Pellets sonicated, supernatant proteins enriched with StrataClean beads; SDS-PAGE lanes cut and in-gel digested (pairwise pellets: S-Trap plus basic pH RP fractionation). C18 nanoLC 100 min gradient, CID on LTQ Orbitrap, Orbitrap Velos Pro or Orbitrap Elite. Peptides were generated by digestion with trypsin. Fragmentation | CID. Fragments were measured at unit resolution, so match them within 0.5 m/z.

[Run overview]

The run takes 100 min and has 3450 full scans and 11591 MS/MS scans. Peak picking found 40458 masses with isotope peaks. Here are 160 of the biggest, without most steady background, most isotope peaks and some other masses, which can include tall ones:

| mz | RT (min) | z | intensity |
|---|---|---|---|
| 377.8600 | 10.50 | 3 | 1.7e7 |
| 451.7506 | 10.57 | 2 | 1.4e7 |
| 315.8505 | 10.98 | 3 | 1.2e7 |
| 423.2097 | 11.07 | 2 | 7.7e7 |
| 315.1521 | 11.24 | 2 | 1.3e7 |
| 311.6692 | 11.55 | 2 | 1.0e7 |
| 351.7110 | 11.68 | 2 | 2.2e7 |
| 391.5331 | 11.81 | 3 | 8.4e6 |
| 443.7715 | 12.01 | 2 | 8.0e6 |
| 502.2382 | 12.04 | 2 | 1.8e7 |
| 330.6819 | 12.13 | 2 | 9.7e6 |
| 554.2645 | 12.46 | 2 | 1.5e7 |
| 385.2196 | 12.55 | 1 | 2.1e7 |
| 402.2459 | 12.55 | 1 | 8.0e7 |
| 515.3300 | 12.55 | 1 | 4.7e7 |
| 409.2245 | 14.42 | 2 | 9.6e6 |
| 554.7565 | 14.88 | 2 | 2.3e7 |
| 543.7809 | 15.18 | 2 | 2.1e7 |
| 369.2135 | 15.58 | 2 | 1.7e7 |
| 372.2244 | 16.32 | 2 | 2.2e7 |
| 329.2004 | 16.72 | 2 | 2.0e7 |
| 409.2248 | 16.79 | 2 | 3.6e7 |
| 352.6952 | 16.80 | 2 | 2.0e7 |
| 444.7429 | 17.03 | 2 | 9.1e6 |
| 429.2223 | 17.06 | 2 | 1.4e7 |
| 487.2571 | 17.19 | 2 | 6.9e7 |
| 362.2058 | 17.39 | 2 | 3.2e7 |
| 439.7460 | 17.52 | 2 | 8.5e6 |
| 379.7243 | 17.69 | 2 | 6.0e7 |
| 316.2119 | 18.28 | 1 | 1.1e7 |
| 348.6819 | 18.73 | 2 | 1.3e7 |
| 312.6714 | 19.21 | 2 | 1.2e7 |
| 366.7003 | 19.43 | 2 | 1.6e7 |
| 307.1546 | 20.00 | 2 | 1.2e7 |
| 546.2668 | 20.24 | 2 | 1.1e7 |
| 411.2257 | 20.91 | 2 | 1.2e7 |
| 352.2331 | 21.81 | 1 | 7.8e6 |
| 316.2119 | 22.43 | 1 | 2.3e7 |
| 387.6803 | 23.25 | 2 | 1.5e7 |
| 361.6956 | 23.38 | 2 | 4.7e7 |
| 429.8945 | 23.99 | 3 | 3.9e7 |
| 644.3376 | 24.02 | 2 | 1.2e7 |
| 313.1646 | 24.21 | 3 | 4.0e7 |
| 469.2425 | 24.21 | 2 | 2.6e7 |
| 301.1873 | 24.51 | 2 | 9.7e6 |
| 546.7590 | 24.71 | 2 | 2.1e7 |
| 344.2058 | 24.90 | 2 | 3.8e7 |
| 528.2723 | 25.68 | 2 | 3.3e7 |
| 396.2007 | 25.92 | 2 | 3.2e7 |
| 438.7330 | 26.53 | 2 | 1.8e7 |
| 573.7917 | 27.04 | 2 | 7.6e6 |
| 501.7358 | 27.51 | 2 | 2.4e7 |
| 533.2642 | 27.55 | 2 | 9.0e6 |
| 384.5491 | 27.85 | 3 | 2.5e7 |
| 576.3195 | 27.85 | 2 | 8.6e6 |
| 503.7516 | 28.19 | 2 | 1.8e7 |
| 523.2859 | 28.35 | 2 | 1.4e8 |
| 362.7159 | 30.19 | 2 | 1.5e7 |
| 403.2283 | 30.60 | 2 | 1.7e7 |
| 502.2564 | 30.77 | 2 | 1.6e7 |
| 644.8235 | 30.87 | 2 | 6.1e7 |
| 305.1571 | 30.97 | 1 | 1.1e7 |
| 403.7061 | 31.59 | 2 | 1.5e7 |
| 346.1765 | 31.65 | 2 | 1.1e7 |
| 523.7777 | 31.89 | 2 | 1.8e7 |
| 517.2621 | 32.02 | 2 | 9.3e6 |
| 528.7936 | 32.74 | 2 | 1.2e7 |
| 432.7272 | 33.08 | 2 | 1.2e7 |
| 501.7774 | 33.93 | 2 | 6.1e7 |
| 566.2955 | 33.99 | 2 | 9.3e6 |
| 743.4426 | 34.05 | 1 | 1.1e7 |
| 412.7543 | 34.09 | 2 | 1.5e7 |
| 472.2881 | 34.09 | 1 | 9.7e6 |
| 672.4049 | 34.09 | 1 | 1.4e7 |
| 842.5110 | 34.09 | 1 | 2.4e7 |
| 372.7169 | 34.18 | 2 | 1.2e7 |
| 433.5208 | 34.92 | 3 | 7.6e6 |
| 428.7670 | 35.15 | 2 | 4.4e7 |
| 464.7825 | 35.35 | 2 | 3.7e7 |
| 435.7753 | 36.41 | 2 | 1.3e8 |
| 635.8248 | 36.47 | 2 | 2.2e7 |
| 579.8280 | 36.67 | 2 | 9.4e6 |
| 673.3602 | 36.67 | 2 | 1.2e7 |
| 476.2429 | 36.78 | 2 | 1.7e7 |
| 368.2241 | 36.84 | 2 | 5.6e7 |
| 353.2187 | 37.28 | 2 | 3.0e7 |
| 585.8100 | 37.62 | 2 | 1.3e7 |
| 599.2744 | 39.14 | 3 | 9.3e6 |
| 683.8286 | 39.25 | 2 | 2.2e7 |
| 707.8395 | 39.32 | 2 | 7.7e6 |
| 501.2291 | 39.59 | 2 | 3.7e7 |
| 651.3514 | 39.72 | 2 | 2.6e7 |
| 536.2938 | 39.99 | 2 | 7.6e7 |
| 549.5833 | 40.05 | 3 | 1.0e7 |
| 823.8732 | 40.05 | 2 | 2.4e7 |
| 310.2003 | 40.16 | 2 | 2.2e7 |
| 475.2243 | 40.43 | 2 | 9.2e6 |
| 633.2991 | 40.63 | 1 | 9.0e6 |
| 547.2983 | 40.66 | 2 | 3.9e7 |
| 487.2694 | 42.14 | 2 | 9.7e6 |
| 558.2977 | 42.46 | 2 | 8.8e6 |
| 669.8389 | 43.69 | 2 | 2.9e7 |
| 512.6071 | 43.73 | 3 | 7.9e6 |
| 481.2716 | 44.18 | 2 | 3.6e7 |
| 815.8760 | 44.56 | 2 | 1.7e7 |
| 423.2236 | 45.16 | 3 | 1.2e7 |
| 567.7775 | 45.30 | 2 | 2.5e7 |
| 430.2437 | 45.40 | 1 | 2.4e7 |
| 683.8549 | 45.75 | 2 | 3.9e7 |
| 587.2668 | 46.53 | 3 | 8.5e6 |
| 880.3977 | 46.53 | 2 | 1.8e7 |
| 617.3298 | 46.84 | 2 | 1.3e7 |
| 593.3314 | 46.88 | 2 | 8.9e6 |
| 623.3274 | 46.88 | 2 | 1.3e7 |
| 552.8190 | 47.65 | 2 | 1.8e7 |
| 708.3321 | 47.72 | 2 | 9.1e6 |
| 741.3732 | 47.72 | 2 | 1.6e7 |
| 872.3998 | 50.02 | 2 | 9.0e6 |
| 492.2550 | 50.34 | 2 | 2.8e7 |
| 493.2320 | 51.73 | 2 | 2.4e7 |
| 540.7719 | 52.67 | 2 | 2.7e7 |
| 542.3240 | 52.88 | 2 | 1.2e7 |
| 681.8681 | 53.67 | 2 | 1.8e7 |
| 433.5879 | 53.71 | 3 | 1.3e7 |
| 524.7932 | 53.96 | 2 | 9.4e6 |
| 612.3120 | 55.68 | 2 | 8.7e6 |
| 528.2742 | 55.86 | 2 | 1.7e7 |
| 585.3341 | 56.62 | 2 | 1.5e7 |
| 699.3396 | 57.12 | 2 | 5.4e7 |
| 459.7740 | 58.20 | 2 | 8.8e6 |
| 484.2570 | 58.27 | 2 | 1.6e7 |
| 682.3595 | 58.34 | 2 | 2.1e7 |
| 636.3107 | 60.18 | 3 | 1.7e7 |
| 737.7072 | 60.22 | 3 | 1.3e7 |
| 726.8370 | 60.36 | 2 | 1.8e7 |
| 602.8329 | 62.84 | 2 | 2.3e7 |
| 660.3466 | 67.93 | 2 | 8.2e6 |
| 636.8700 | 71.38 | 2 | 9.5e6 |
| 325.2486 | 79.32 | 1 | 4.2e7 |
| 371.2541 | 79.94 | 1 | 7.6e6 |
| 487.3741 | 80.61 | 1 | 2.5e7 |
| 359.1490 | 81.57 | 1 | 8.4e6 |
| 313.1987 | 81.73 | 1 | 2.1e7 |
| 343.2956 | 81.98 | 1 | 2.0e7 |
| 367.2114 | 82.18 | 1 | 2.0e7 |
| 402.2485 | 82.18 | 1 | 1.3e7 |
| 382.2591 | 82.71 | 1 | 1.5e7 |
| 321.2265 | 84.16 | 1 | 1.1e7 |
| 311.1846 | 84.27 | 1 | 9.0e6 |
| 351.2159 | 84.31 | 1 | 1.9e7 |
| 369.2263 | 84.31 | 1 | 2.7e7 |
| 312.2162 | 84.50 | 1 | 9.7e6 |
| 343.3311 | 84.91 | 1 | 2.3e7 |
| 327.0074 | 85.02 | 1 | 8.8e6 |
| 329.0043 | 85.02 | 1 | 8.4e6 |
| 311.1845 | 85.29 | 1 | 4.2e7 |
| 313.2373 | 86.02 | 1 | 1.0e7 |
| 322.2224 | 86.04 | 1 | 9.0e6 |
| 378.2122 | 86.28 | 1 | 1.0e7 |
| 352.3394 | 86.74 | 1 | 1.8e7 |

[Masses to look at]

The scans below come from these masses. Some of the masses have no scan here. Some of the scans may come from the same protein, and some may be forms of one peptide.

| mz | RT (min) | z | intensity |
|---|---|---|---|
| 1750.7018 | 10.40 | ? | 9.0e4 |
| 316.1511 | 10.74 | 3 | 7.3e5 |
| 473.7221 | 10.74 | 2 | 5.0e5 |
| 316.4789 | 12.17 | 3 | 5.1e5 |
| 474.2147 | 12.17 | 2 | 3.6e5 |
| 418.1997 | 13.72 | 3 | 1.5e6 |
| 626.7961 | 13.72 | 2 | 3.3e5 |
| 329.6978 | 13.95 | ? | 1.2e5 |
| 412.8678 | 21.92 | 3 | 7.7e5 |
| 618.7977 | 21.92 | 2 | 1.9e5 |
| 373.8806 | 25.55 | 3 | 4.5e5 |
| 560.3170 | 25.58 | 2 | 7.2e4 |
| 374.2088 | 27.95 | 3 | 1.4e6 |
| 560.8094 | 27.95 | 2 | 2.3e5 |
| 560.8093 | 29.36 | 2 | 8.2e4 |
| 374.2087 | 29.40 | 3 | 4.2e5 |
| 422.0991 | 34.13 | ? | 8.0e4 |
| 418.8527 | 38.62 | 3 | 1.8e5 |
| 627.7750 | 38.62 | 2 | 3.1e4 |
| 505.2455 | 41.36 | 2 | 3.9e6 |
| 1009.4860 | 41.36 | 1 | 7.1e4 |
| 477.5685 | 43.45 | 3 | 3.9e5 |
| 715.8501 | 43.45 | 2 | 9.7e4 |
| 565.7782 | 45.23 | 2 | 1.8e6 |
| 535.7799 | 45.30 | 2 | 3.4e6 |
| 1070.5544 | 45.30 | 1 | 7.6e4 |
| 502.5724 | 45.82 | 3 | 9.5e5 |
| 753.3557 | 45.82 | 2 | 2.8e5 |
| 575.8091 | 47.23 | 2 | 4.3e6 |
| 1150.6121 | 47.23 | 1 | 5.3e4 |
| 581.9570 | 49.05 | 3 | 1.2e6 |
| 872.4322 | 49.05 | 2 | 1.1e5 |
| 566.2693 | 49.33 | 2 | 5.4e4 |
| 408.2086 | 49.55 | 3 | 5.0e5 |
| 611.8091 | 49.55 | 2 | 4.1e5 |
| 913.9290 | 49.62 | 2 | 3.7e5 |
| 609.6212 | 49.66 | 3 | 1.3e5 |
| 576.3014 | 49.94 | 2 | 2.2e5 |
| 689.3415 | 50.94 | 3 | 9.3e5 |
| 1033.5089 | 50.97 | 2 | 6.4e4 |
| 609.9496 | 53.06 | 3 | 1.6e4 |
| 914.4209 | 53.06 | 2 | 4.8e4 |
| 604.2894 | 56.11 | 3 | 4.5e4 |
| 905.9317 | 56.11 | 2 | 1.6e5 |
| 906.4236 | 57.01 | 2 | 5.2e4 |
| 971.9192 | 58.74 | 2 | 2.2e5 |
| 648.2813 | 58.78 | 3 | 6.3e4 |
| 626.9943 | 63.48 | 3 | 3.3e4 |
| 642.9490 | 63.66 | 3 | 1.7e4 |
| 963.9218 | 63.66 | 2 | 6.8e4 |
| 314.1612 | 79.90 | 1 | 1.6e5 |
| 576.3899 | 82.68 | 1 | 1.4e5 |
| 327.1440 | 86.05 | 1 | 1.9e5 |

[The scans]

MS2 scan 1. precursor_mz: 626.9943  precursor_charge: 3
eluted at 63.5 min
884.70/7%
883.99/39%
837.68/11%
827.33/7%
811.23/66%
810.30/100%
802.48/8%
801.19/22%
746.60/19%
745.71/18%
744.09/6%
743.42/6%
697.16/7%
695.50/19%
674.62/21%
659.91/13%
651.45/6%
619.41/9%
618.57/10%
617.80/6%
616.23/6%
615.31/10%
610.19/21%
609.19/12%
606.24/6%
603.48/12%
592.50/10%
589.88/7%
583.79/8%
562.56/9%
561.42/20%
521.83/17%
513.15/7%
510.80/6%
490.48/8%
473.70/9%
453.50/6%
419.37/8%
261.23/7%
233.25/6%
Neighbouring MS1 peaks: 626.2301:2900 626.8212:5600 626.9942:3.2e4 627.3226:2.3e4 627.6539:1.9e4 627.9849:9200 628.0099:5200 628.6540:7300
Identified fragments:
490.48 y4
561.42 y5
674.62 y6
837.68 y7
419.37 y7++
743.42 b6
521.83 b9++
603.48 b10++
659.91 b11++
695.50 b12++
810.30 b14++ or y14-H2O++
562.56 y5 M+1
ID: IENKEEVEAYIAETLK
P(correct): 90%
Lower-ranked matches: n/a
From: Leucine--tRNA ligase (leuS, A0A1M6BID4, Butyrivibrio fibrisolvens)

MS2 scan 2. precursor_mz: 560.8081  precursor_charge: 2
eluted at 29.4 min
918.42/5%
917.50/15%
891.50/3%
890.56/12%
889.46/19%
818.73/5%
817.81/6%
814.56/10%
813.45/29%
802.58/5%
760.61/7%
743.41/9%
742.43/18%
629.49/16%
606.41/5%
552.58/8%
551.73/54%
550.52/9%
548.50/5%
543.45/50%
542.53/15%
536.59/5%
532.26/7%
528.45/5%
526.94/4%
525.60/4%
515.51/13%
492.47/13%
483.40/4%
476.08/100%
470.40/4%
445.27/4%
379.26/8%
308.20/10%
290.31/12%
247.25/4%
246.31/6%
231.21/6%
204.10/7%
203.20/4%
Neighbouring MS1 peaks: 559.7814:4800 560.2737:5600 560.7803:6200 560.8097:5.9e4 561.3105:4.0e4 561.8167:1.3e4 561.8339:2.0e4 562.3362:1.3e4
Identified fragments:
204.10 y2
629.49 y6
742.43 y7
813.45 y8
476.08 y9++
532.26 y10++
308.20 b3
379.26 b4
606.41 b6
802.58 b8
917.50 b9
290.31 b3-H2O
551.73 prec-H2O++
743.41 y7 M+1
814.56 y8 M+1
918.42 b9 M+1
ID: GIHAINPVN(deam)GK
P(correct): 98%
Lower-ranked matches: n/a
From: Leucine--tRNA ligase (leuS, A0A1M6BID4, Butyrivibrio fibrisolvens)

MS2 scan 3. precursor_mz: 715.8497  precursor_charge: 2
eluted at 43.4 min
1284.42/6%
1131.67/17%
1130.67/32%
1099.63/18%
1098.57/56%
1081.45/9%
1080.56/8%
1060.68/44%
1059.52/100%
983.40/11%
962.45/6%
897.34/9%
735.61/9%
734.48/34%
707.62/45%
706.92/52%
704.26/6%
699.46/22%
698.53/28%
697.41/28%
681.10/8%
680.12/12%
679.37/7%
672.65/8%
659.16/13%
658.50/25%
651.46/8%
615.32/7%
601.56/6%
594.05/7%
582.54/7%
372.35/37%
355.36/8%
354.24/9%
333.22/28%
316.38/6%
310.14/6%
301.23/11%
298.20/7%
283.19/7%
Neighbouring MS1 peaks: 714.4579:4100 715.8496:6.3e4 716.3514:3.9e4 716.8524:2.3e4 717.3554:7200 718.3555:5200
Identified fragments:
333.22 y2
734.48 y6
962.45 y8
1059.52 y9
1130.67 y10
658.50 y12++
301.23 b3
372.35 b4
582.54 b6
697.41 b7
983.40 b10
1098.57 b11
283.19 b3-H2O
354.24 b4-H2O
679.37 b7-H2O
1080.56 b11-H2O
1081.45 b11-NH3
706.92 prec-H2O++
735.61 y6 M+1
1060.68 y9 M+1
1099.63 b11 M+1
1131.67 y10 M+1
ID: N(deam)GKAPLDNATDWK
P(correct): 95%
Lower-ranked matches: n/a
From: Leucine--tRNA ligase (leuS, A0A1M6BID4, Butyrivibrio fibrisolvens)

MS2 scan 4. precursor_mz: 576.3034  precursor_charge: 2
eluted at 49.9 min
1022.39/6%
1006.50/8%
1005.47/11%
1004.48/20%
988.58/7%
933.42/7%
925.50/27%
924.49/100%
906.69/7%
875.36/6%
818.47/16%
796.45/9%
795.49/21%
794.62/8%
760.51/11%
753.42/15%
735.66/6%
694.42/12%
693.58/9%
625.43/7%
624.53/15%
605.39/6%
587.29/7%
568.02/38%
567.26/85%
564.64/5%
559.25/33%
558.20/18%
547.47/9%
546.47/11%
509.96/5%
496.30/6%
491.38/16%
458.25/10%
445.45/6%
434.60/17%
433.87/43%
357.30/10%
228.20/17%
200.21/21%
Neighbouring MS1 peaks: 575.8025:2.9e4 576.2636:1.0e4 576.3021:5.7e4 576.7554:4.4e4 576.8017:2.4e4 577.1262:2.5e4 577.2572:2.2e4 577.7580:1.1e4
Identified fragments:
694.42 y6
795.49 y7
924.49 y8
228.20 b2
357.30 b3
458.25 b4
605.39 b5
587.29 b5-H2O
875.36 b8-NH3
988.58 b9-NH3
200.21 a2
567.26 prec-H2O++
796.45 y7 M+1
925.50 y8 M+1
ID: NIETFTGQ(deam)LK
P(correct): 85%
Lower-ranked matches: n/a
From: Leucine--tRNA ligase (leuS, A0A1M6BID4, Butyrivibrio fibrisolvens)

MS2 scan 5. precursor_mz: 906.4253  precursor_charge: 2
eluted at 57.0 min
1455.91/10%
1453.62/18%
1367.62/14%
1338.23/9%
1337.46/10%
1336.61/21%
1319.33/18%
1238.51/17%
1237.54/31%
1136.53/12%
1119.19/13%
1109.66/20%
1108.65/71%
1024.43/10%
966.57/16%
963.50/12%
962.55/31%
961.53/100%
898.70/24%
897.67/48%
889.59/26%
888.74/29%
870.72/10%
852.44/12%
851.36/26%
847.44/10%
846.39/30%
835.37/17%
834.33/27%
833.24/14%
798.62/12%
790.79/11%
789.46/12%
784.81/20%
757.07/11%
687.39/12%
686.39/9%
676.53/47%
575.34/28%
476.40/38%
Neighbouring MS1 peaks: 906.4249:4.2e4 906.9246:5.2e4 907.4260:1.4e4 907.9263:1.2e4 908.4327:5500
Identified fragments:
476.40 y4
676.53 y6
789.46 y7
846.39 y8
961.53 y9
1108.65 y10
1453.62 y13
851.36 b7
966.57 b8
1136.53 b10
1336.61 b12
686.39 b6-H2O
687.39 b6-NH3
833.24 b7-H2O
834.33 b7-NH3
575.34 y5 or b5
1237.54 y11 or b11
897.67 prec-H2O++
835.37 b7-NH3 M+1
847.44 y8 M+1
852.44 b7 M+1
962.55 y9 M+1
1109.66 y10 M+1
1337.46 b12 M+1
ID: LMNSEEFN(deam)GLTVEEAK
P(correct): 98%
Lower-ranked matches: n/a
From: Leucine--tRNA ligase (leuS, A0A1M6BID4, Butyrivibrio fibrisolvens)

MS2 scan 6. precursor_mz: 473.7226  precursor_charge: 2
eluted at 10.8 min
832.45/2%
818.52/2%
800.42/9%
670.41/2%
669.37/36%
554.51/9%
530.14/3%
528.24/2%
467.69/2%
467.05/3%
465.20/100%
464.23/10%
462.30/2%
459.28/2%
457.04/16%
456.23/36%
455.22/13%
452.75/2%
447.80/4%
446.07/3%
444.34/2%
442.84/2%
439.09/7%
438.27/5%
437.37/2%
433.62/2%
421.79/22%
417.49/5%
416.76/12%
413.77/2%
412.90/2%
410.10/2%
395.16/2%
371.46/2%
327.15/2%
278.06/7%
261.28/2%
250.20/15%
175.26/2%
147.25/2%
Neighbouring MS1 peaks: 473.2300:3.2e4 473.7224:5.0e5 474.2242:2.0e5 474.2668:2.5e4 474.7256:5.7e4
Identified fragments:
147.25 y1
554.51 y5
669.37 y6
416.76 y7++
530.14 b4
800.42 b7
250.20 a2
465.20 prec-H2O++
670.41 y6 M+1
ID: NYDHNGVK
P(correct): 98%
Lower-ranked matches: n/a
From: Leucine--tRNA ligase (leuS, A0A1M6BID4, Butyrivibrio fibrisolvens)

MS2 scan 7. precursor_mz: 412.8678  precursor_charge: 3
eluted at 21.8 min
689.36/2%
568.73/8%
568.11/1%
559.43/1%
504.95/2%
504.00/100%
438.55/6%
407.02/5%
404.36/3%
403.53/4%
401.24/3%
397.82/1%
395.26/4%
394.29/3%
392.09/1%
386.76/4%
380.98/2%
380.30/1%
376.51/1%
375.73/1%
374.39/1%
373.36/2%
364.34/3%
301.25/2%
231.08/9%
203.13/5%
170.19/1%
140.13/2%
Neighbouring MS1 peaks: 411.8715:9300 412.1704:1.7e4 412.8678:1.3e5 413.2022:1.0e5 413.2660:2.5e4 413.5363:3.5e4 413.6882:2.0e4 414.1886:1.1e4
Identified fragments:
438.55 y7++
504.00 y8++
568.73 y9++
231.08 b2
203.13 a2
407.02 prec-H2O+++
ID: TEMDRTELNK
P(correct): 98%
Lower-ranked matches: n/a
From: Leucine--tRNA ligase (leuS, A0A1M6BID4, Butyrivibrio fibrisolvens)

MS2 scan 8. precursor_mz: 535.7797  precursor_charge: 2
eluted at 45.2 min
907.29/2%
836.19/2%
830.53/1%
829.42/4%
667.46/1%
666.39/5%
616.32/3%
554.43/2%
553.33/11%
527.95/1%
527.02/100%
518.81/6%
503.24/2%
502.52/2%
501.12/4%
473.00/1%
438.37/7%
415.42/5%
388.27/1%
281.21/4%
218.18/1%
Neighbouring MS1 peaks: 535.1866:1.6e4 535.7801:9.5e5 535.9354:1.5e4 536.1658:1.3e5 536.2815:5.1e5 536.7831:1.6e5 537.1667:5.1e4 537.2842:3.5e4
Identified fragments:
218.18 y2
438.37 y4
553.33 y5
666.39 y6
829.42 y7
415.42 y7++
388.27 b3-NH3
616.32 b5-NH3
527.02 prec-H2O++
554.43 y5 M+1
667.46 y6 M+1
830.53 y7 M+1
ID: QLYLDGYAK
P(correct): 99%
Lower-ranked matches: n/a
From: Leucine--tRNA ligase (leuS, A0A1M6BID4, Butyrivibrio fibrisolvens)

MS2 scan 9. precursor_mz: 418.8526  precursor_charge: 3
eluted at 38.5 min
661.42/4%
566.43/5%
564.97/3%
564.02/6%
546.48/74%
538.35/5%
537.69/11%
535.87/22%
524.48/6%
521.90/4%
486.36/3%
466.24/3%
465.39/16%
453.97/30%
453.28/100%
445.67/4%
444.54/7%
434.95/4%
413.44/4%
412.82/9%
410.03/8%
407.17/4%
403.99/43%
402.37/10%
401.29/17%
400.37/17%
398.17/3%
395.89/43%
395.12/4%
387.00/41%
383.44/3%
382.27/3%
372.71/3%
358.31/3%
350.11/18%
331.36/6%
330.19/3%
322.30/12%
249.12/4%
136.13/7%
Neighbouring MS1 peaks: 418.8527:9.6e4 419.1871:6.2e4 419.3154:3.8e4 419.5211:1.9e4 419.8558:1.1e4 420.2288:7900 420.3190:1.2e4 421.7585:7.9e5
Identified fragments:
524.48 y4
661.42 y5
331.36 y5++
395.89 y6++
453.28 y7++
546.48 y8++
350.11 b2
465.39 b3
387.00 y6-H2O++
537.69 y8-H2O++
322.30 a2 or y5-H2O++
466.24 b3 M+1
ID: YWDEHETFK
P(correct): 99%
Lower-ranked matches: n/a
From: Leucine--tRNA ligase (leuS, A0A1M6BID4, Butyrivibrio fibrisolvens)

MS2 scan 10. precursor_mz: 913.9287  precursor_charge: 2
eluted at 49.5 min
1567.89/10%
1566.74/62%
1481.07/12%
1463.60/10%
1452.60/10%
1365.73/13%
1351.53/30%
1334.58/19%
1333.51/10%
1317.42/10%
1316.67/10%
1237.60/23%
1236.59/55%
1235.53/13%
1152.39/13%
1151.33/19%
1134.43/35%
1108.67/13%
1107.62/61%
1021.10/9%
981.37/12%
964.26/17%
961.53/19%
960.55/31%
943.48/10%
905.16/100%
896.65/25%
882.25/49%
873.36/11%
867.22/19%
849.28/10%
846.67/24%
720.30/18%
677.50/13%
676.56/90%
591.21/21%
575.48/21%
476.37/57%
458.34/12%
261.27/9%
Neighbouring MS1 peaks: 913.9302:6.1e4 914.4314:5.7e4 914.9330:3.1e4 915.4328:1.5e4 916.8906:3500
Relative to scan 5, the neutral mass is about 15.01 Da heavier. The peaks in common include that scan's y4, y6 and y8. Shifted by that mass: that scan's b8 to 981.37, b10 to 1151.33, b12 to 1351.53.
Identified fragments:
476.37 y4
575.48 y5
676.56 y6
846.67 y8
960.55 y9
1107.62 y10
1236.59 y11
1365.73 y12
1452.60 y13
1566.74 y14
261.27 b2
591.21 b5
720.30 b6
867.22 b7
981.37 b8
1151.33 b10
1351.53 b12
458.34 y4-H2O
943.48 y9-NH3
849.28 b7-H2O
964.26 b8-NH3
1134.43 b10-NH3
1235.53 b11-NH3
1333.51 b12-H2O
1334.58 b12-NH3
1463.60 b13-NH3
905.16 prec-H2O++
677.50 y6 M+1
961.53 y9 M+1
1108.67 y10 M+1
1152.39 b10 M+1
1237.60 y11 M+1
1567.89 y14 M+1
ID: LM(ox)NSEEFNGLTVEEAK
P(correct): 99%
Lower-ranked matches: n/a
From: Leucine--tRNA ligase (leuS, A0A1M6BID4, Butyrivibrio fibrisolvens)

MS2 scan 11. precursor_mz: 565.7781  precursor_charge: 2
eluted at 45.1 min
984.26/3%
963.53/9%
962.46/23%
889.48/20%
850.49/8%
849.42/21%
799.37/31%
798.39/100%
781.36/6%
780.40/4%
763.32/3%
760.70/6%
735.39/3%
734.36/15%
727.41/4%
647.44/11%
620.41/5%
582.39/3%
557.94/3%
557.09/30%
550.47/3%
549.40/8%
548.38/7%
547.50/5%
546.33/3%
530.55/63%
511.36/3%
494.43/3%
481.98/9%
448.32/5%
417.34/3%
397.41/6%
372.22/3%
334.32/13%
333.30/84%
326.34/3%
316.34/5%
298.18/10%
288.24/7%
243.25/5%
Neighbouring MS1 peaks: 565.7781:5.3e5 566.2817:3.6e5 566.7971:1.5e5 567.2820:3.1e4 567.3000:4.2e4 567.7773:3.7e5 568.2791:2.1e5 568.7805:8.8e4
Against scan 3, the neutral mass is about 300.14 Da lighter. Shared peaks include that scan's y2, y6 and y8. Moved by the same mass: that scan's b7 to 397.41 (b4 here), b11 to 798.39 (b8 here).
Identified fragments:
333.30 y2
448.32 y3
549.40 y4
620.41 y5
734.36 y6
849.42 y7
962.46 y8
481.98 y8++
530.55 y9++
397.41 b4
511.36 b5
582.39 b6
798.39 b8
316.34 y2-NH3
494.43 b5-NH3
780.40 b8-H2O
781.36 b8-NH3
557.09 prec-H2O++
550.47 y4 M+1
735.39 y6 M+1
799.37 b8 M+1
850.49 y7 M+1
963.53 y8 M+1
ID: APLDNATDWK
P(correct): 99%
Lower-ranked matches: n/a
From: Leucine--tRNA ligase (leuS, A0A1M6BID4, Butyrivibrio fibrisolvens)

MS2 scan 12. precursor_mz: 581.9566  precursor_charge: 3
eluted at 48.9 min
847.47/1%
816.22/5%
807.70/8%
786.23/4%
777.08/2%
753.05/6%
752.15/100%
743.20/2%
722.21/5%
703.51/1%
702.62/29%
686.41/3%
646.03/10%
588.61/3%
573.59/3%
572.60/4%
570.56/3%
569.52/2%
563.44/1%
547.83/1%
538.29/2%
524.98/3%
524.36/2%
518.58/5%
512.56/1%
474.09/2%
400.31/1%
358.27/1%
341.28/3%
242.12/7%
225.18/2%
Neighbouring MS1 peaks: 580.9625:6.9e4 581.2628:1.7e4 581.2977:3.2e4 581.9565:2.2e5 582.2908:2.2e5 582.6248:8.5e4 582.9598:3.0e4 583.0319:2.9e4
Identified fragments:
588.61 y11++
646.03 y12++
702.62 y13++
752.15 y14++
816.22 y15++
242.12 b2
341.28 b3
569.52 b5
225.18 b2-NH3
ID: IQVIDGGDVSEHAFEK
P(correct): 90%
Lower-ranked matches: n/a
From: Leucine--tRNA ligase (leuS, A0A1M6BID4, Butyrivibrio fibrisolvens)

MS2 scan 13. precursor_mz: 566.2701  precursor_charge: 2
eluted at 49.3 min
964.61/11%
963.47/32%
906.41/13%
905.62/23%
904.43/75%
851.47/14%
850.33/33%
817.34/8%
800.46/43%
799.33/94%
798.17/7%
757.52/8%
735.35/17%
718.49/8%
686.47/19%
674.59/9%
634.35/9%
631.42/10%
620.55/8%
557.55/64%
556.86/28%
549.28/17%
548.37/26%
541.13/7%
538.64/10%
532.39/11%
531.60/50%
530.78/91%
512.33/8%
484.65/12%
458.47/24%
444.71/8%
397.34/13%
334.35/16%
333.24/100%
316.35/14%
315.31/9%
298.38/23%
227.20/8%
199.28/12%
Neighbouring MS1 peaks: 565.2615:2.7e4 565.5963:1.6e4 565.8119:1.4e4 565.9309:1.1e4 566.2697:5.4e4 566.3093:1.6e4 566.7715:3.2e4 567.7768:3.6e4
Relative to scan 11, the neutral mass is about 0.98 Da heavier. Shared peaks include that scan's b4, y2, y4 and y9++.
Identified fragments:
333.24 y2
549.28 y4
735.35 y6
850.33 y7
963.47 y8
530.78 y9++
397.34 b4
512.33 b5
799.33 b8
718.49 y6-NH3
557.55 prec-H2O++
800.46 b8 M+1
851.47 y7 M+1
964.61 y8 M+1
ID: APLDN(deam)ATDWK
P(correct): 99%
Lower-ranked matches: n/a
From: Leucine--tRNA ligase (leuS, A0A1M6BID4, Butyrivibrio fibrisolvens)

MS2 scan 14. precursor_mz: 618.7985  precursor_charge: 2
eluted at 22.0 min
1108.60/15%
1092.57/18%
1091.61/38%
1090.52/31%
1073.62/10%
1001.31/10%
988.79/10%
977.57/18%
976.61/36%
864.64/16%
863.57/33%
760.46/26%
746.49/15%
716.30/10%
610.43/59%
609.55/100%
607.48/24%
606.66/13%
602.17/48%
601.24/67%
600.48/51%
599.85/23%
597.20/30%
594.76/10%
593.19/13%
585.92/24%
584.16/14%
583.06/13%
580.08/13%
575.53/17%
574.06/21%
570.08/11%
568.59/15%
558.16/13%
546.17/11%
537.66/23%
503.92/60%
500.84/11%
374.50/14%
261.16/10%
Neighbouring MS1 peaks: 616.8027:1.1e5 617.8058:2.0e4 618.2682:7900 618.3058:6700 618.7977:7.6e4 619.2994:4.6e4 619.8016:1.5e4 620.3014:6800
Identified fragments:
261.16 y2
374.50 y3
760.46 y6
503.92 y8++
568.59 y9++
863.57 b7
976.61 b8
1090.52 b9
716.30 b6-H2O
1073.62 b9-NH3
609.55 prec-H2O++
864.64 b7 M+1
977.57 b8 M+1
ID: TEMDRTELNK
P(correct): 99%
Lower-ranked matches: n/a
From: Leucine--tRNA ligase (leuS, A0A1M6BID4, Butyrivibrio fibrisolvens)

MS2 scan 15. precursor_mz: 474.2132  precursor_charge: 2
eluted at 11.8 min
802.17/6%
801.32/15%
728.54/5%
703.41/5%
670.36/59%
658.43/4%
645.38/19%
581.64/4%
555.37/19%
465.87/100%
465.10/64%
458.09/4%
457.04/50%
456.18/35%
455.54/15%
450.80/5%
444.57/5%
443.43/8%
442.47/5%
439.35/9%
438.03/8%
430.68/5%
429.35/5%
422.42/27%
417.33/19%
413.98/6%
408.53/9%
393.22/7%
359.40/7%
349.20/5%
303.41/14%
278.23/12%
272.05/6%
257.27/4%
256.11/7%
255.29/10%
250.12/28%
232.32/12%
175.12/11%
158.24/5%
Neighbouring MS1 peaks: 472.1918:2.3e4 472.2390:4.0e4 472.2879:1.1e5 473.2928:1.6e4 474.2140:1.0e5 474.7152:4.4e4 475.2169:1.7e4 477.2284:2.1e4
Identified fragments:
303.41 y3
555.37 y5
670.36 y6
417.33 y7++
278.23 b2
393.22 b3
645.38 b5
801.32 b7
250.12 a2
465.10 prec-H2O++
802.17 b7 M+1
ID: NYDHN(deam)GVK
P(correct): 95%
Lower-ranked matches: n/a
From: Leucine--tRNA ligase (leuS, A0A1M6BID4, Butyrivibrio fibrisolvens)

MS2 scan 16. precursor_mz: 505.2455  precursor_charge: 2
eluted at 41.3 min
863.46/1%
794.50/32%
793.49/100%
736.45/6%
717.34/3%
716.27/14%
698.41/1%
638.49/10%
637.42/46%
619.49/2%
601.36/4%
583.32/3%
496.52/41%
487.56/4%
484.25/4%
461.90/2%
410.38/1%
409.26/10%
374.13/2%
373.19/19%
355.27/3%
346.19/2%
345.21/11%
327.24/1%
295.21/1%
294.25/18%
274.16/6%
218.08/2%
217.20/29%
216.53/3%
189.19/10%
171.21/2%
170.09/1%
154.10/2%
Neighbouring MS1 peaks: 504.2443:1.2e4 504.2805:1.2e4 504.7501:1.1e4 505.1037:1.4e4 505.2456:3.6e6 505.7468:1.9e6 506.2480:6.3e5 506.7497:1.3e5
Identified fragments:
294.25 y2
409.26 y3
637.42 y5
736.45 y6
793.49 y7
461.90 y8++
217.20 b2
274.16 b3
373.19 b4
601.36 b6
716.27 b7
863.46 b8
355.27 b4-H2O
484.25 b5-H2O
583.32 b6-H2O
189.19 a2
345.21 a4
496.52 prec-H2O++
374.13 b4 M+1
410.38 y3 M+1
638.49 y5 M+1
717.34 b7 M+1
794.50 y7 M+1
ID: SEGVEVDFK
P(correct): 99%
Lower-ranked matches: n/a
From: Leucine--tRNA ligase (leuS, A0A1M6BID4, Butyrivibrio fibrisolvens)

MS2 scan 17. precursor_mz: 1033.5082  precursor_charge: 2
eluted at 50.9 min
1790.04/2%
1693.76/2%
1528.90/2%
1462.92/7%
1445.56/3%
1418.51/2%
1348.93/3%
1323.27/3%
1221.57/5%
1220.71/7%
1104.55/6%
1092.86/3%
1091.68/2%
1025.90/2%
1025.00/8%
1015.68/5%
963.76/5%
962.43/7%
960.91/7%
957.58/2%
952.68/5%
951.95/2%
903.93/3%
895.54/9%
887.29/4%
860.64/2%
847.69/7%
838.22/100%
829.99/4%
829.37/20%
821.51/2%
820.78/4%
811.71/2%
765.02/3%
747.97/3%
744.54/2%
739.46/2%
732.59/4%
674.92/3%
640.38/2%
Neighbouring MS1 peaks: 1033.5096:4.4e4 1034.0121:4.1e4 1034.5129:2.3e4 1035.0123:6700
Identified fragments:
744.54 y6
962.43 y8
1091.68 y9
1220.71 y10
1348.93 y11
674.92 y11++
1462.92 y12
838.22 y14++
895.54 y15++
1104.55 b9
1693.76 b14
829.37 b7-NH3
957.58 b8-H2O
1221.57 y10 M+1
ID: YIDPDNKEEFANQELLK
P(correct): 99%
Lower-ranked matches: n/a
From: Leucine--tRNA ligase (leuS, A0A1M6BID4, Butyrivibrio fibrisolvens)

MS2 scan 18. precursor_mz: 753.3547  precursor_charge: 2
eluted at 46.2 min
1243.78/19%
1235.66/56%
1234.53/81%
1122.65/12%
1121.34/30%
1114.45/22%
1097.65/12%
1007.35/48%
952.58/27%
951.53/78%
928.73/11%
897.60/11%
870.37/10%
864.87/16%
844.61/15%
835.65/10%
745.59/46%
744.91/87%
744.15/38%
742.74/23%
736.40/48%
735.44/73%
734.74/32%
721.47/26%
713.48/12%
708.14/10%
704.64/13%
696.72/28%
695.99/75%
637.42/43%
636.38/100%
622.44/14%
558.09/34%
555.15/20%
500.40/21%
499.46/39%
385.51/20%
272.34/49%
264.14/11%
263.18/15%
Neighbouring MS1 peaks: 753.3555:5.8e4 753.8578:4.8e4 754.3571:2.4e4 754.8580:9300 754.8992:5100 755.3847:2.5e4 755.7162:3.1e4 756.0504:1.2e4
Identified fragments:
272.34 y2
385.51 y3
499.46 y4
636.38 y5
735.44 y6
951.53 y8
1114.45 y9
558.09 y9++
1243.78 y10
622.44 y10++
695.99 y11++
263.18 b2
555.15 b4
870.37 b7
1007.35 b8
1121.34 b9
1234.53 b10
1097.65 y9-NH3
744.15 prec-H2O++
637.42 y5 M+1
952.58 y8 M+1
1235.66 b10 M+1
ID: DFEYSEVHNIPR
P(correct): 99%
Lower-ranked matches: n/a
From: Leucine--tRNA ligase (leuS, A0A1M6BID4, Butyrivibrio fibrisolvens)

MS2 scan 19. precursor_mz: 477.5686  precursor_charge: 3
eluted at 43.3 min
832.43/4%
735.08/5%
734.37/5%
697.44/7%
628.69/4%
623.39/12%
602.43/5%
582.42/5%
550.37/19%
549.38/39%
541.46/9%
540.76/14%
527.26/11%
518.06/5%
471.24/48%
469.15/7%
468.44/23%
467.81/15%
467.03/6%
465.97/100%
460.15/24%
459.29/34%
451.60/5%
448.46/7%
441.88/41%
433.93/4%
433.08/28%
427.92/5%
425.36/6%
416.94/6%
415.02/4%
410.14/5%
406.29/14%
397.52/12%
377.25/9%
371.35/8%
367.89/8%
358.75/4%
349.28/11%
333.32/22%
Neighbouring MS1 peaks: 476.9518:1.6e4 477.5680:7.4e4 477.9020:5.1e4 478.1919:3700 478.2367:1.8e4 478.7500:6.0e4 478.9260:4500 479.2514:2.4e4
The same neutral mass as scan 3, at another charge and at about the same time. Shared peaks include that scan's b6, b7, y2 and y6.
Identified fragments:
333.32 y2
549.38 y4
734.37 y6
367.89 y6++
425.36 y7++
582.42 b6
697.44 b7
349.28 b7++
406.29 b8++
441.88 b9++
602.43 y5-H2O
832.43 y7-NH3
397.52 b8-H2O++
540.76 b11-H2O++
550.37 y4 M+1
ID: N(deam)GKAPLDNATDWK
P(correct): 90%
Lower-ranked matches: n/a
From: Leucine--tRNA ligase (leuS, A0A1M6BID4, Butyrivibrio fibrisolvens)

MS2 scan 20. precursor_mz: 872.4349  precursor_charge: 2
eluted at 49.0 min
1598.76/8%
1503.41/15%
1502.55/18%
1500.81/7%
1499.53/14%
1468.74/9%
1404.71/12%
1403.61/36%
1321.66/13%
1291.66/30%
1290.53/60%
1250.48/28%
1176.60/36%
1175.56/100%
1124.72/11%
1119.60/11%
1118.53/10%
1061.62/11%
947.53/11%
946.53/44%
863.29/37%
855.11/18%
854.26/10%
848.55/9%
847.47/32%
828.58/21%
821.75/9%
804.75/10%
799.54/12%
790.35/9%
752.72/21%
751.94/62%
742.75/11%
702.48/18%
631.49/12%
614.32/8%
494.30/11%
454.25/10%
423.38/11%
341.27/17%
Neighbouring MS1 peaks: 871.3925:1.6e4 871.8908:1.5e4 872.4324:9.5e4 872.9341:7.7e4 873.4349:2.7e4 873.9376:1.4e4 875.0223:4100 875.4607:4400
The same neutral mass as scan 12, in a different charge state and at about the same time. Shared peaks include that scan's b3, y13++ and y14++.
Identified fragments:
423.38 y3
494.30 y4
631.49 y5
847.47 y7
946.53 y8
1061.62 y9
1118.53 y10
1175.56 y11
1290.53 y12
1403.61 y13
702.48 y13++
1502.55 y14
751.94 y14++
341.27 b3
454.25 b4
1250.48 b12
1321.66 b13
1468.74 b14
799.54 b15++
614.32 y5-NH3
863.29 prec-H2O++
848.55 y7 M+1
947.53 y8 M+1
1176.60 y11 M+1
1291.66 y12 M+1
1404.71 y13 M+1
1503.41 y14 M+1
ID: IQVIDGGDVSEHAFEK
P(correct): 99%
Lower-ranked matches: n/a
From: Leucine--tRNA ligase (leuS, A0A1M6BID4, Butyrivibrio fibrisolvens)

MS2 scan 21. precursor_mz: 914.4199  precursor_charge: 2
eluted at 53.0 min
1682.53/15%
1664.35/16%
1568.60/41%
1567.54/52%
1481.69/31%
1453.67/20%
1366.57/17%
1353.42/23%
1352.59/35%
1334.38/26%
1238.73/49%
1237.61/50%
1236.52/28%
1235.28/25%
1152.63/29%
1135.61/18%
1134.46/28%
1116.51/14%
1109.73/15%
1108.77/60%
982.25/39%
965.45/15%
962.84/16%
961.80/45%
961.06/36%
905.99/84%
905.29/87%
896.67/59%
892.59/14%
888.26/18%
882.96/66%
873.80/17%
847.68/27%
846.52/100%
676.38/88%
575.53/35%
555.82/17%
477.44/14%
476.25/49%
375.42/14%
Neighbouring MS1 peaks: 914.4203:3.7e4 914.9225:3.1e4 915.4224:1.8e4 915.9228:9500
Relative to scan 10, this peptide measures about 0.98 Da heavier. The peaks in common include that scan's y4, y5, y6 and y8.
Identified fragments:
476.25 y4
575.53 y5
676.38 y6
846.52 y8
961.80 y9
1108.77 y10
1237.61 y11
1366.57 y12
1453.67 y13
1567.54 y14
375.42 b3
982.25 b8
1152.63 b10
1352.59 b12
1481.69 b13
965.45 b8-NH3
1134.46 b10-H2O
1236.52 b11-NH3
905.29 prec-H2O++
477.44 y4 M+1
847.68 y8 M+1
962.84 y9 M+1
1109.73 y10 M+1
1135.61 b10-H2O M+1
1353.42 b12 M+1
1568.60 y14 M+1
ID: LM(ox)NSEEFN(deam)GLTVEEAK
P(correct): 98%
Lower-ranked matches: n/a
From: Leucine--tRNA ligase (leuS, A0A1M6BID4, Butyrivibrio fibrisolvens)

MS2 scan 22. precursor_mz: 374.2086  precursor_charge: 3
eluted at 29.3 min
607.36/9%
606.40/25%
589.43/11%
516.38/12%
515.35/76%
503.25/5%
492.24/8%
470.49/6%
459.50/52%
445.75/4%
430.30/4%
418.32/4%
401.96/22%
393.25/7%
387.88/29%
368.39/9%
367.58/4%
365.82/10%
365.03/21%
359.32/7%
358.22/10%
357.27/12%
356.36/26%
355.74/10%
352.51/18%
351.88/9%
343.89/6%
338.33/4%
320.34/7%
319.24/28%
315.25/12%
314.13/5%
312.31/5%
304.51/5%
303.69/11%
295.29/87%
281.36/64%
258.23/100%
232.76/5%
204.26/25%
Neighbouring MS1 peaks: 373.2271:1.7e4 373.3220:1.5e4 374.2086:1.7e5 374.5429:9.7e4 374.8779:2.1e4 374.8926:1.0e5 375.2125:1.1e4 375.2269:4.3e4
Identified fragments:
204.26 y2
319.24 y3
418.32 y4
515.35 y5
258.23 y5++
315.25 y6++
492.24 b5
606.40 b6
303.69 b6++
352.51 b7++
401.96 b8++
459.50 b9++
368.39 prec-H2O+++
516.38 y5 M+1
607.36 b6 M+1
ID: GIHAINPVN(deam)GK
P(correct): 99%
Lower-ranked matches: n/a
From: Leucine--tRNA ligase (leuS, A0A1M6BID4, Butyrivibrio fibrisolvens)

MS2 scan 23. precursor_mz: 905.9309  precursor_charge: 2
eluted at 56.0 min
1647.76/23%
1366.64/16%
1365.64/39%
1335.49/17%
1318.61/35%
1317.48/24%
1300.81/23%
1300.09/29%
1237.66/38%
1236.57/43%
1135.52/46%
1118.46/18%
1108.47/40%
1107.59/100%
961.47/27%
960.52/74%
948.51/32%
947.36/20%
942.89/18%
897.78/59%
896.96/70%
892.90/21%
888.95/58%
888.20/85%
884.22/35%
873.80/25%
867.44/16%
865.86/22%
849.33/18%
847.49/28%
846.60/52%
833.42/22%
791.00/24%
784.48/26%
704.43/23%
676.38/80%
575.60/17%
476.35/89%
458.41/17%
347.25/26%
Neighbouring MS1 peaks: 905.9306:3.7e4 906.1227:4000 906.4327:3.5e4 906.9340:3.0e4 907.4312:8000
Against scan 5, the neutral mass is about 0.99 Da lighter. Recurring here: scan 5's y4, y6 and y8.
Identified fragments:
347.25 y3
476.35 y4
676.38 y6
846.60 y8
960.52 y9
1107.59 y10
1365.64 y12
849.33 y15++
704.43 b6
1135.52 b10
833.42 b7-H2O
947.36 b8-H2O
1118.46 b10-NH3
1318.61 b12-NH3
1647.76 b15-NH3
1236.57 y11 or b11
896.96 prec-H2O++
847.49 y8 M+1
961.47 y9 M+1
1108.47 y10 M+1
1366.64 y12 M+1
ID: LMNSEEFNGLTVEEAK
P(correct): 99%
Lower-ranked matches: n/a
From: Leucine--tRNA ligase (leuS, A0A1M6BID4, Butyrivibrio fibrisolvens)

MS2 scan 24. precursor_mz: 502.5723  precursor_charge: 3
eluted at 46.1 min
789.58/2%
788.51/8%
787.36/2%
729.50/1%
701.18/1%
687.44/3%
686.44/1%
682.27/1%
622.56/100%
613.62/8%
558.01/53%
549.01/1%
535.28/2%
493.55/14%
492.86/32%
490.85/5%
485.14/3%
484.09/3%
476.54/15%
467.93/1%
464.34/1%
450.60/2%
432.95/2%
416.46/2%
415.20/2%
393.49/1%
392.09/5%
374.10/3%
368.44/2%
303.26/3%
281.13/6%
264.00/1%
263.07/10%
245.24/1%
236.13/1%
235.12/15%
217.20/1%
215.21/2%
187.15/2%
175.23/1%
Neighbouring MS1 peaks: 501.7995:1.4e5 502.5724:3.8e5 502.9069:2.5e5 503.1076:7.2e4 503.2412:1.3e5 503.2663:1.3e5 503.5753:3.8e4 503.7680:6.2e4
The same neutral mass as scan 18, in a different charge state and at about the same time. The peaks in common include that scan's b2, y9++ and y10++.
Identified fragments:
368.44 y6++
432.95 y7++
476.54 y8++
558.01 y9++
622.56 y10++
263.07 b2
392.09 b3
374.10 b3-H2O
235.12 a2
ID: DFEYSEVHNIPR
P(correct): 99%
Lower-ranked matches: n/a
From: Leucine--tRNA ligase (leuS, A0A1M6BID4, Butyrivibrio fibrisolvens)

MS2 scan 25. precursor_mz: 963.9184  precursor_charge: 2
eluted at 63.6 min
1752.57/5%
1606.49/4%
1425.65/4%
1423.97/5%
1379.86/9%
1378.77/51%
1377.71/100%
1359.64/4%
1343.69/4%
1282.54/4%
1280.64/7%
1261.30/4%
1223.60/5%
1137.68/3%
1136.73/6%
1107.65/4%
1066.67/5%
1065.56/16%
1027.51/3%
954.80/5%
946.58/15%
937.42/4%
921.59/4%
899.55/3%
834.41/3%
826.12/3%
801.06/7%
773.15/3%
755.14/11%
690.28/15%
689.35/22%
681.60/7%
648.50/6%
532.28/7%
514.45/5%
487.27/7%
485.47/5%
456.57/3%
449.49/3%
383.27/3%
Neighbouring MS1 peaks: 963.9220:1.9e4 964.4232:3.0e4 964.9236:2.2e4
Identified fragments:
485.47 y3
648.50 y4
921.59 y6
1065.56 y8
1136.73 y9
1223.60 y10
1280.64 y11
1377.71 y12
689.35 y12++
755.14 y13++
899.55 y16++
1359.64 y12-H2O
532.28 b5-H2O
1425.65 b14-NH3
1066.67 y8 M+1
1137.68 y9 M+1
1378.77 y12 M+1
ID: ETSTMPGSAGSSWYYFR
P(correct): 99%
Lower-ranked matches: n/a
From: Leucine--tRNA ligase (leuS, A0A1M6BID4, Butyrivibrio fibrisolvens)

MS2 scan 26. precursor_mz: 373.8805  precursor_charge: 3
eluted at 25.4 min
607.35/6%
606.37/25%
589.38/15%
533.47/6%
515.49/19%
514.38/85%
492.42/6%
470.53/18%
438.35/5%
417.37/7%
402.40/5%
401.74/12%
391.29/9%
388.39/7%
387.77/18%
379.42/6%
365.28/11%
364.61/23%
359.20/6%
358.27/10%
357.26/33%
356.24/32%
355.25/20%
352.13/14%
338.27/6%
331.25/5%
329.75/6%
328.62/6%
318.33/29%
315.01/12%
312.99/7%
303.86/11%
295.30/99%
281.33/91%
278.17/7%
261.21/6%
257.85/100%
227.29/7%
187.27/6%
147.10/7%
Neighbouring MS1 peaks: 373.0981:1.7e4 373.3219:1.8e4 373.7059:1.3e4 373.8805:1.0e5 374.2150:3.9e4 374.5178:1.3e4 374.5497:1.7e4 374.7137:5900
Relative to scan 22, this peptide measures about 0.98 Da lighter. The peaks in common include scan 22's b5, b6, b6++, b7++, b8++, y5++ and y6++.
Identified fragments:
147.10 y1
318.33 y3
417.37 y4
514.38 y5
257.85 y5++
315.01 y6++
355.25 y10+++
379.42 b4
492.42 b5
606.37 b6
303.86 b6++
352.13 b7++
401.74 b8++
187.27 y2-NH3
515.49 y5 M+1
607.35 b6 M+1
ID: GIHAINPVNGK
P(correct): 99%
Lower-ranked matches: n/a
From: Leucine--tRNA ligase (leuS, A0A1M6BID4, Butyrivibrio fibrisolvens)

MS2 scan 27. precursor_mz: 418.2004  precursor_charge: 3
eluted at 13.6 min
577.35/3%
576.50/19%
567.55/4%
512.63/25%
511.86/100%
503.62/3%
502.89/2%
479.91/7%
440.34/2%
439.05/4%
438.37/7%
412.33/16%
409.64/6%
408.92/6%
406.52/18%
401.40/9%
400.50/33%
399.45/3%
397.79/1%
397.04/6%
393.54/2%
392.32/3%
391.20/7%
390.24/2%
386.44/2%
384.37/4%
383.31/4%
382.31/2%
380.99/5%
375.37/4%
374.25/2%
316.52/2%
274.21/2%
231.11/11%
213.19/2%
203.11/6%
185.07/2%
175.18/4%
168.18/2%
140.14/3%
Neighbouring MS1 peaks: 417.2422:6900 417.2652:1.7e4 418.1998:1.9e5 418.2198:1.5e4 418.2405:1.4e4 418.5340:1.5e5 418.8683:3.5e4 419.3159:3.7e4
Against scan 14, the neutral mass is about 16.00 Da heavier. Recurring here: scan 14's y3. Shifted by that mass, divided by the ion's charge: that scan's y8++ to 511.86, y9++ to 576.50.
Identified fragments:
374.25 y3
438.37 y7++
511.86 y8++
576.50 y9++
231.11 b2
203.11 a2
412.33 prec-H2O+++
ID: TEM(ox)DRTELNK
P(correct): 99%
Lower-ranked matches: n/a
From: Leucine--tRNA ligase (leuS, A0A1M6BID4, Butyrivibrio fibrisolvens)

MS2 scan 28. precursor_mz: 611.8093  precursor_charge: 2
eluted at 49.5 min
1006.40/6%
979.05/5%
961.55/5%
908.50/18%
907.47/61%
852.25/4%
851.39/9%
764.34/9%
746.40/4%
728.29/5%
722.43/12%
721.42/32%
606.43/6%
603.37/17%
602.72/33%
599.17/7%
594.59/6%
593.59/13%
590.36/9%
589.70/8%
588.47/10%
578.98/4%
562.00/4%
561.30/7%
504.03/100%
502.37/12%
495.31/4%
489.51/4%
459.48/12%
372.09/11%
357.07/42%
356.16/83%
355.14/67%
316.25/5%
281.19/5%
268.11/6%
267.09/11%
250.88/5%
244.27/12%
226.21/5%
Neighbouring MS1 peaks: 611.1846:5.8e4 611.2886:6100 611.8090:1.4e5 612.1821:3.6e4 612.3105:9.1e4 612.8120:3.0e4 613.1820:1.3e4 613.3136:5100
Identified fragments:
244.27 y2
372.09 y3
459.48 y4
606.43 y5
721.42 y6
907.47 y7
504.03 y8++
561.30 y9++
316.25 b3
502.37 b4
764.34 b6
851.39 b7
226.21 y2-H2O
588.47 y5-H2O
599.17 b5-H2O
746.40 b6-H2O
961.55 b8-H2O
602.72 prec-H2O++
722.43 y6 M+1
852.25 b7 M+1
908.50 y7 M+1
ID: TDVWDFSKPK
P(correct): 99%
Lower-ranked matches: n/a
From: Leucine--tRNA ligase (leuS, A0A1M6BID4, Butyrivibrio fibrisolvens)

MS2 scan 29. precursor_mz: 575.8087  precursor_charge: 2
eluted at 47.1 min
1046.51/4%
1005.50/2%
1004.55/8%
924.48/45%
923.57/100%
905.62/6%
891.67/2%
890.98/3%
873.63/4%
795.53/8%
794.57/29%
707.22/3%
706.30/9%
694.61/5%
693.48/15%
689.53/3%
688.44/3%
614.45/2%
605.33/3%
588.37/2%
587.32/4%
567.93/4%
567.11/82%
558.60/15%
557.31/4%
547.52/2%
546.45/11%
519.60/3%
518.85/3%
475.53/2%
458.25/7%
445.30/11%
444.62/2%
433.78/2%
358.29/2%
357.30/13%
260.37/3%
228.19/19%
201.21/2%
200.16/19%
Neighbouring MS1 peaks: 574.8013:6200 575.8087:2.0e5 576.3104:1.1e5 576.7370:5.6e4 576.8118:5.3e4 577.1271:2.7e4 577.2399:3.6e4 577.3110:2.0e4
Relative to scan 4, this peptide measures about 0.99 Da lighter. Recurring here: that scan's b2, b3, b4 and b5.
Identified fragments:
260.37 y2
445.30 y4
546.45 y5
693.48 y6
794.57 y7
923.57 y8
518.85 y9++
228.19 b2
357.30 b3
458.25 b4
605.33 b5
706.30 b6
1004.55 b9
905.62 y8-H2O
587.32 b5-H2O
688.44 b6-H2O
200.16 a2
567.11 prec-H2O++
358.29 b3 M+1
547.52 y5 M+1
694.61 y6 M+1
707.22 b6 M+1
795.53 y7 M+1
924.48 y8 M+1
1005.50 b9 M+1
ID: NIETFTGQLK
P(correct): 99%
Lower-ranked matches: n/a
From: Leucine--tRNA ligase (leuS, A0A1M6BID4, Butyrivibrio fibrisolvens)

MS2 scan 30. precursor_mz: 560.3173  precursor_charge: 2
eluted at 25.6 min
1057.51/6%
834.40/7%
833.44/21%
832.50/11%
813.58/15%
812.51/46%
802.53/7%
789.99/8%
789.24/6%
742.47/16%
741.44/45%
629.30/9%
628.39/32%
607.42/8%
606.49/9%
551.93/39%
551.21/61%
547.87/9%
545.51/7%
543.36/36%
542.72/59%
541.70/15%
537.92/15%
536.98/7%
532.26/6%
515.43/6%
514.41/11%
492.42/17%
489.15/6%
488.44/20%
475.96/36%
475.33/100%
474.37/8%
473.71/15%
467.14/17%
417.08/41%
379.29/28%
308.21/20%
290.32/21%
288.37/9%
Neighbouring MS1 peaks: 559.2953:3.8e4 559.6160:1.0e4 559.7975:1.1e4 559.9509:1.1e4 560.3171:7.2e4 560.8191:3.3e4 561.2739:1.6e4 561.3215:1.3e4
The same neutral mass as scan 26, at another charge and at about the same time. The peaks in common include that scan's b4, b5, b6 and y5.
Identified fragments:
514.41 y5
628.39 y6
741.44 y7
812.51 y8
475.33 y9++
308.21 b3
379.29 b4
492.42 b5
606.49 b6
802.53 b8
290.32 b3-H2O
474.37 b5-H2O
551.21 prec-H2O++
629.30 y6 M+1
742.47 y7 M+1
813.58 y8 M+1
ID: GIHAINPVNGK
P(correct): 99%
Lower-ranked matches: n/a
From: Leucine--tRNA ligase (leuS, A0A1M6BID4, Butyrivibrio fibrisolvens)

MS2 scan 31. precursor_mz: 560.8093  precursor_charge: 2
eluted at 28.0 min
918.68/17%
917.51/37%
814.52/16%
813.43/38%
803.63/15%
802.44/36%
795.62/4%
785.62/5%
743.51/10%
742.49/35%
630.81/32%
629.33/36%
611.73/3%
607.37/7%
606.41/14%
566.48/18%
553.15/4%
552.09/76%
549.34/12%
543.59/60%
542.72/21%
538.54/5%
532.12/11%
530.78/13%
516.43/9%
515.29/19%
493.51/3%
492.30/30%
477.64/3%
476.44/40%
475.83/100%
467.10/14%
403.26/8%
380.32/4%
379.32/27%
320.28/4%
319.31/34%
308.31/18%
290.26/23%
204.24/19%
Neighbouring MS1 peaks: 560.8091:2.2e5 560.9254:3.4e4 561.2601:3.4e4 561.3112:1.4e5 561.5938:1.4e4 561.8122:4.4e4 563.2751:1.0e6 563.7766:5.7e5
The same neutral mass as scan 22, in a different charge state. Recurring here: that scan's b5, b6, y2, y3 and y5.
Identified fragments:
204.24 y2
319.31 y3
515.29 y5
629.33 y6
742.49 y7
813.43 y8
475.83 y9++
308.31 b3
379.32 b4
492.30 b5
606.41 b6
802.44 b8
917.51 b9
795.62 y8-H2O
290.26 b3-H2O
785.62 b8-NH3
552.09 prec-H2O++
380.32 b4 M+1
516.43 y5 M+1
607.37 b6 M+1
743.51 y7 M+1
803.63 b8 M+1
814.52 y8 M+1
918.68 b9 M+1
ID: GIHAINPVN(deam)GK
P(correct): 98%
Lower-ranked matches: n/a
From: Leucine--tRNA ligase (leuS, A0A1M6BID4, Butyrivibrio fibrisolvens)

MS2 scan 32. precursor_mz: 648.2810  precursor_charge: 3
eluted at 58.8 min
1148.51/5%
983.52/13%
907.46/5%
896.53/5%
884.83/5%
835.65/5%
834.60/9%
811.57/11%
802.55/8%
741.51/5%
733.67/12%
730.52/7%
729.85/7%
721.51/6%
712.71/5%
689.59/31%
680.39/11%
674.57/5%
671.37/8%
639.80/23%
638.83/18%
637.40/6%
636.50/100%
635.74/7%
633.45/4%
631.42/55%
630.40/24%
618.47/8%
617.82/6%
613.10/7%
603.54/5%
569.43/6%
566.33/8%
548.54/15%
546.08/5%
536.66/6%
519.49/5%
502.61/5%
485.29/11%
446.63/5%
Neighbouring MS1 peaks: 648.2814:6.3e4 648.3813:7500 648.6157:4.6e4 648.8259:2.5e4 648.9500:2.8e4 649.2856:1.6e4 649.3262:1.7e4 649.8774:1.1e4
Identified fragments:
485.29 y3
834.60 y5
689.59 y12++
566.33 b5
729.85 b14++
811.57 b15++
630.40 y4-H2O
631.42 y4-NH3
680.39 y12-H2O++
802.55 b15-H2O++
835.65 y5 M+1
ID: ETSTM(ox)PGSAGSSWYYFR
P(correct): 90%
Lower-ranked matches: n/a
From: Leucine--tRNA ligase (leuS, A0A1M6BID4, Butyrivibrio fibrisolvens)

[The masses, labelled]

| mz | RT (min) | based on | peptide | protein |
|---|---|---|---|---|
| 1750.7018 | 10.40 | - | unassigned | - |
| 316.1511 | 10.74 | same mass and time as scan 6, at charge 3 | NYDHNGVK | leuS |
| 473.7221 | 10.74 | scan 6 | NYDHNGVK | leuS |
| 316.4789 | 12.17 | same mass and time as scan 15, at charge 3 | NYDHN(deam)GVK | leuS |
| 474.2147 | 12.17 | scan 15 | NYDHN(deam)GVK | leuS |
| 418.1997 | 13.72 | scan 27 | TEM(ox)DRTELNK | leuS |
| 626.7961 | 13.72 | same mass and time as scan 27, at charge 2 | TEM(ox)DRTELNK | leuS |
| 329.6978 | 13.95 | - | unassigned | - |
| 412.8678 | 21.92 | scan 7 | TEMDRTELNK | leuS |
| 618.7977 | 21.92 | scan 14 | TEMDRTELNK | leuS |
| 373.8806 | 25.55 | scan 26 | GIHAINPVNGK | leuS |
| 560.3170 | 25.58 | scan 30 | GIHAINPVNGK | leuS |
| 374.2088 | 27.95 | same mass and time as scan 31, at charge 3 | GIHAINPVN(deam)GK | leuS |
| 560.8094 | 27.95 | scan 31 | GIHAINPVN(deam)GK | leuS |
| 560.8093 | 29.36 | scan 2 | GIHAINPVN(deam)GK | leuS |
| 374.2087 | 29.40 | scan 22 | GIHAINPVN(deam)GK | leuS |
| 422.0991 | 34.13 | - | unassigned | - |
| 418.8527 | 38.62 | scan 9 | YWDEHETFK | leuS |
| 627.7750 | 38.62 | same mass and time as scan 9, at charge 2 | YWDEHETFK | leuS |
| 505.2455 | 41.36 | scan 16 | SEGVEVDFK | leuS |
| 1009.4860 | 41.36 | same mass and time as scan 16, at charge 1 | SEGVEVDFK | leuS |
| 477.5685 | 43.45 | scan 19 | N(deam)GKAPLDNATDWK | leuS |
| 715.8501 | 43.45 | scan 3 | N(deam)GKAPLDNATDWK | leuS |
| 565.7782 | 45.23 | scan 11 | APLDNATDWK | leuS |
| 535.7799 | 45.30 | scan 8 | QLYLDGYAK | leuS |
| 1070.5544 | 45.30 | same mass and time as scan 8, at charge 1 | QLYLDGYAK | leuS |
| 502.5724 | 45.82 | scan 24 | DFEYSEVHNIPR | leuS |
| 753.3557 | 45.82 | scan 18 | DFEYSEVHNIPR | leuS |
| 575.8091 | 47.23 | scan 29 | NIETFTGQLK | leuS |
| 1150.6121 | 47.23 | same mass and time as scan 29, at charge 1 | NIETFTGQLK | leuS |
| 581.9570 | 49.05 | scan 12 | IQVIDGGDVSEHAFEK | leuS |
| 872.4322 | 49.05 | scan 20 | IQVIDGGDVSEHAFEK | leuS |
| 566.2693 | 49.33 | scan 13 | APLDN(deam)ATDWK | leuS |
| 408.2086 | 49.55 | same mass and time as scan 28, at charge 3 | TDVWDFSKPK | leuS |
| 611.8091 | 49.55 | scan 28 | TDVWDFSKPK | leuS |
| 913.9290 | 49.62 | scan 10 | LM(ox)NSEEFNGLTVEEAK | leuS |
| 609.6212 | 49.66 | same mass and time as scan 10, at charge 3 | LM(ox)NSEEFNGLTVEEAK | leuS |
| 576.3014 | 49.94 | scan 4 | NIETFTGQ(deam)LK | leuS |
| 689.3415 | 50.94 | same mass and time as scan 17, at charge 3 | YIDPDNKEEFANQELLK | leuS |
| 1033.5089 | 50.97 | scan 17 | YIDPDNKEEFANQELLK | leuS |
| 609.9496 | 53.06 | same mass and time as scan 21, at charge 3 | LM(ox)NSEEFN(deam)GLTVEEAK | leuS |
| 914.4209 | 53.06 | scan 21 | LM(ox)NSEEFN(deam)GLTVEEAK | leuS |
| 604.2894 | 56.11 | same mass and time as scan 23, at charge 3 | LMNSEEFNGLTVEEAK | leuS |
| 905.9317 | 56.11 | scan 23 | LMNSEEFNGLTVEEAK | leuS |
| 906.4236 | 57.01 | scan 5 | LMNSEEFN(deam)GLTVEEAK | leuS |
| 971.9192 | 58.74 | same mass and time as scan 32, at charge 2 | ETSTM(ox)PGSAGSSWYYFR | leuS |
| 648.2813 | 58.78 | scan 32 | ETSTM(ox)PGSAGSSWYYFR | leuS |
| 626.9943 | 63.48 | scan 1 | IENKEEVEAYIAETLK | leuS |
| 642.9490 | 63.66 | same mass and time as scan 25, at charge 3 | ETSTMPGSAGSSWYYFR | leuS |
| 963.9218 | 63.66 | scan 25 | ETSTMPGSAGSSWYYFR | leuS |
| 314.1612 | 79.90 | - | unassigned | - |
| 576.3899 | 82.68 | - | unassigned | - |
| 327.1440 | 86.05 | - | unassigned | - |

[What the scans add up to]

- Scans 1, 2, 3, 4, 5, 6, 7, 8, 9, 10, 11, 12, 13, 14, 15, 16, 17, 18, 19, 20, 21, 22, 23, 24, 25, 26, 27, 28, 29, 30, 31 and 32: 16 peptides of Leucine--tRNA ligase (leuS, A0A1M6BID4, Butyrivibrio fibrisolvens). These scans cover residues 15-33, 104-113, 142-150, 226-234, 273-288, 290-299, 308-318, 347-374, 384-399, 467-487 and 491-524 of its 804 residues.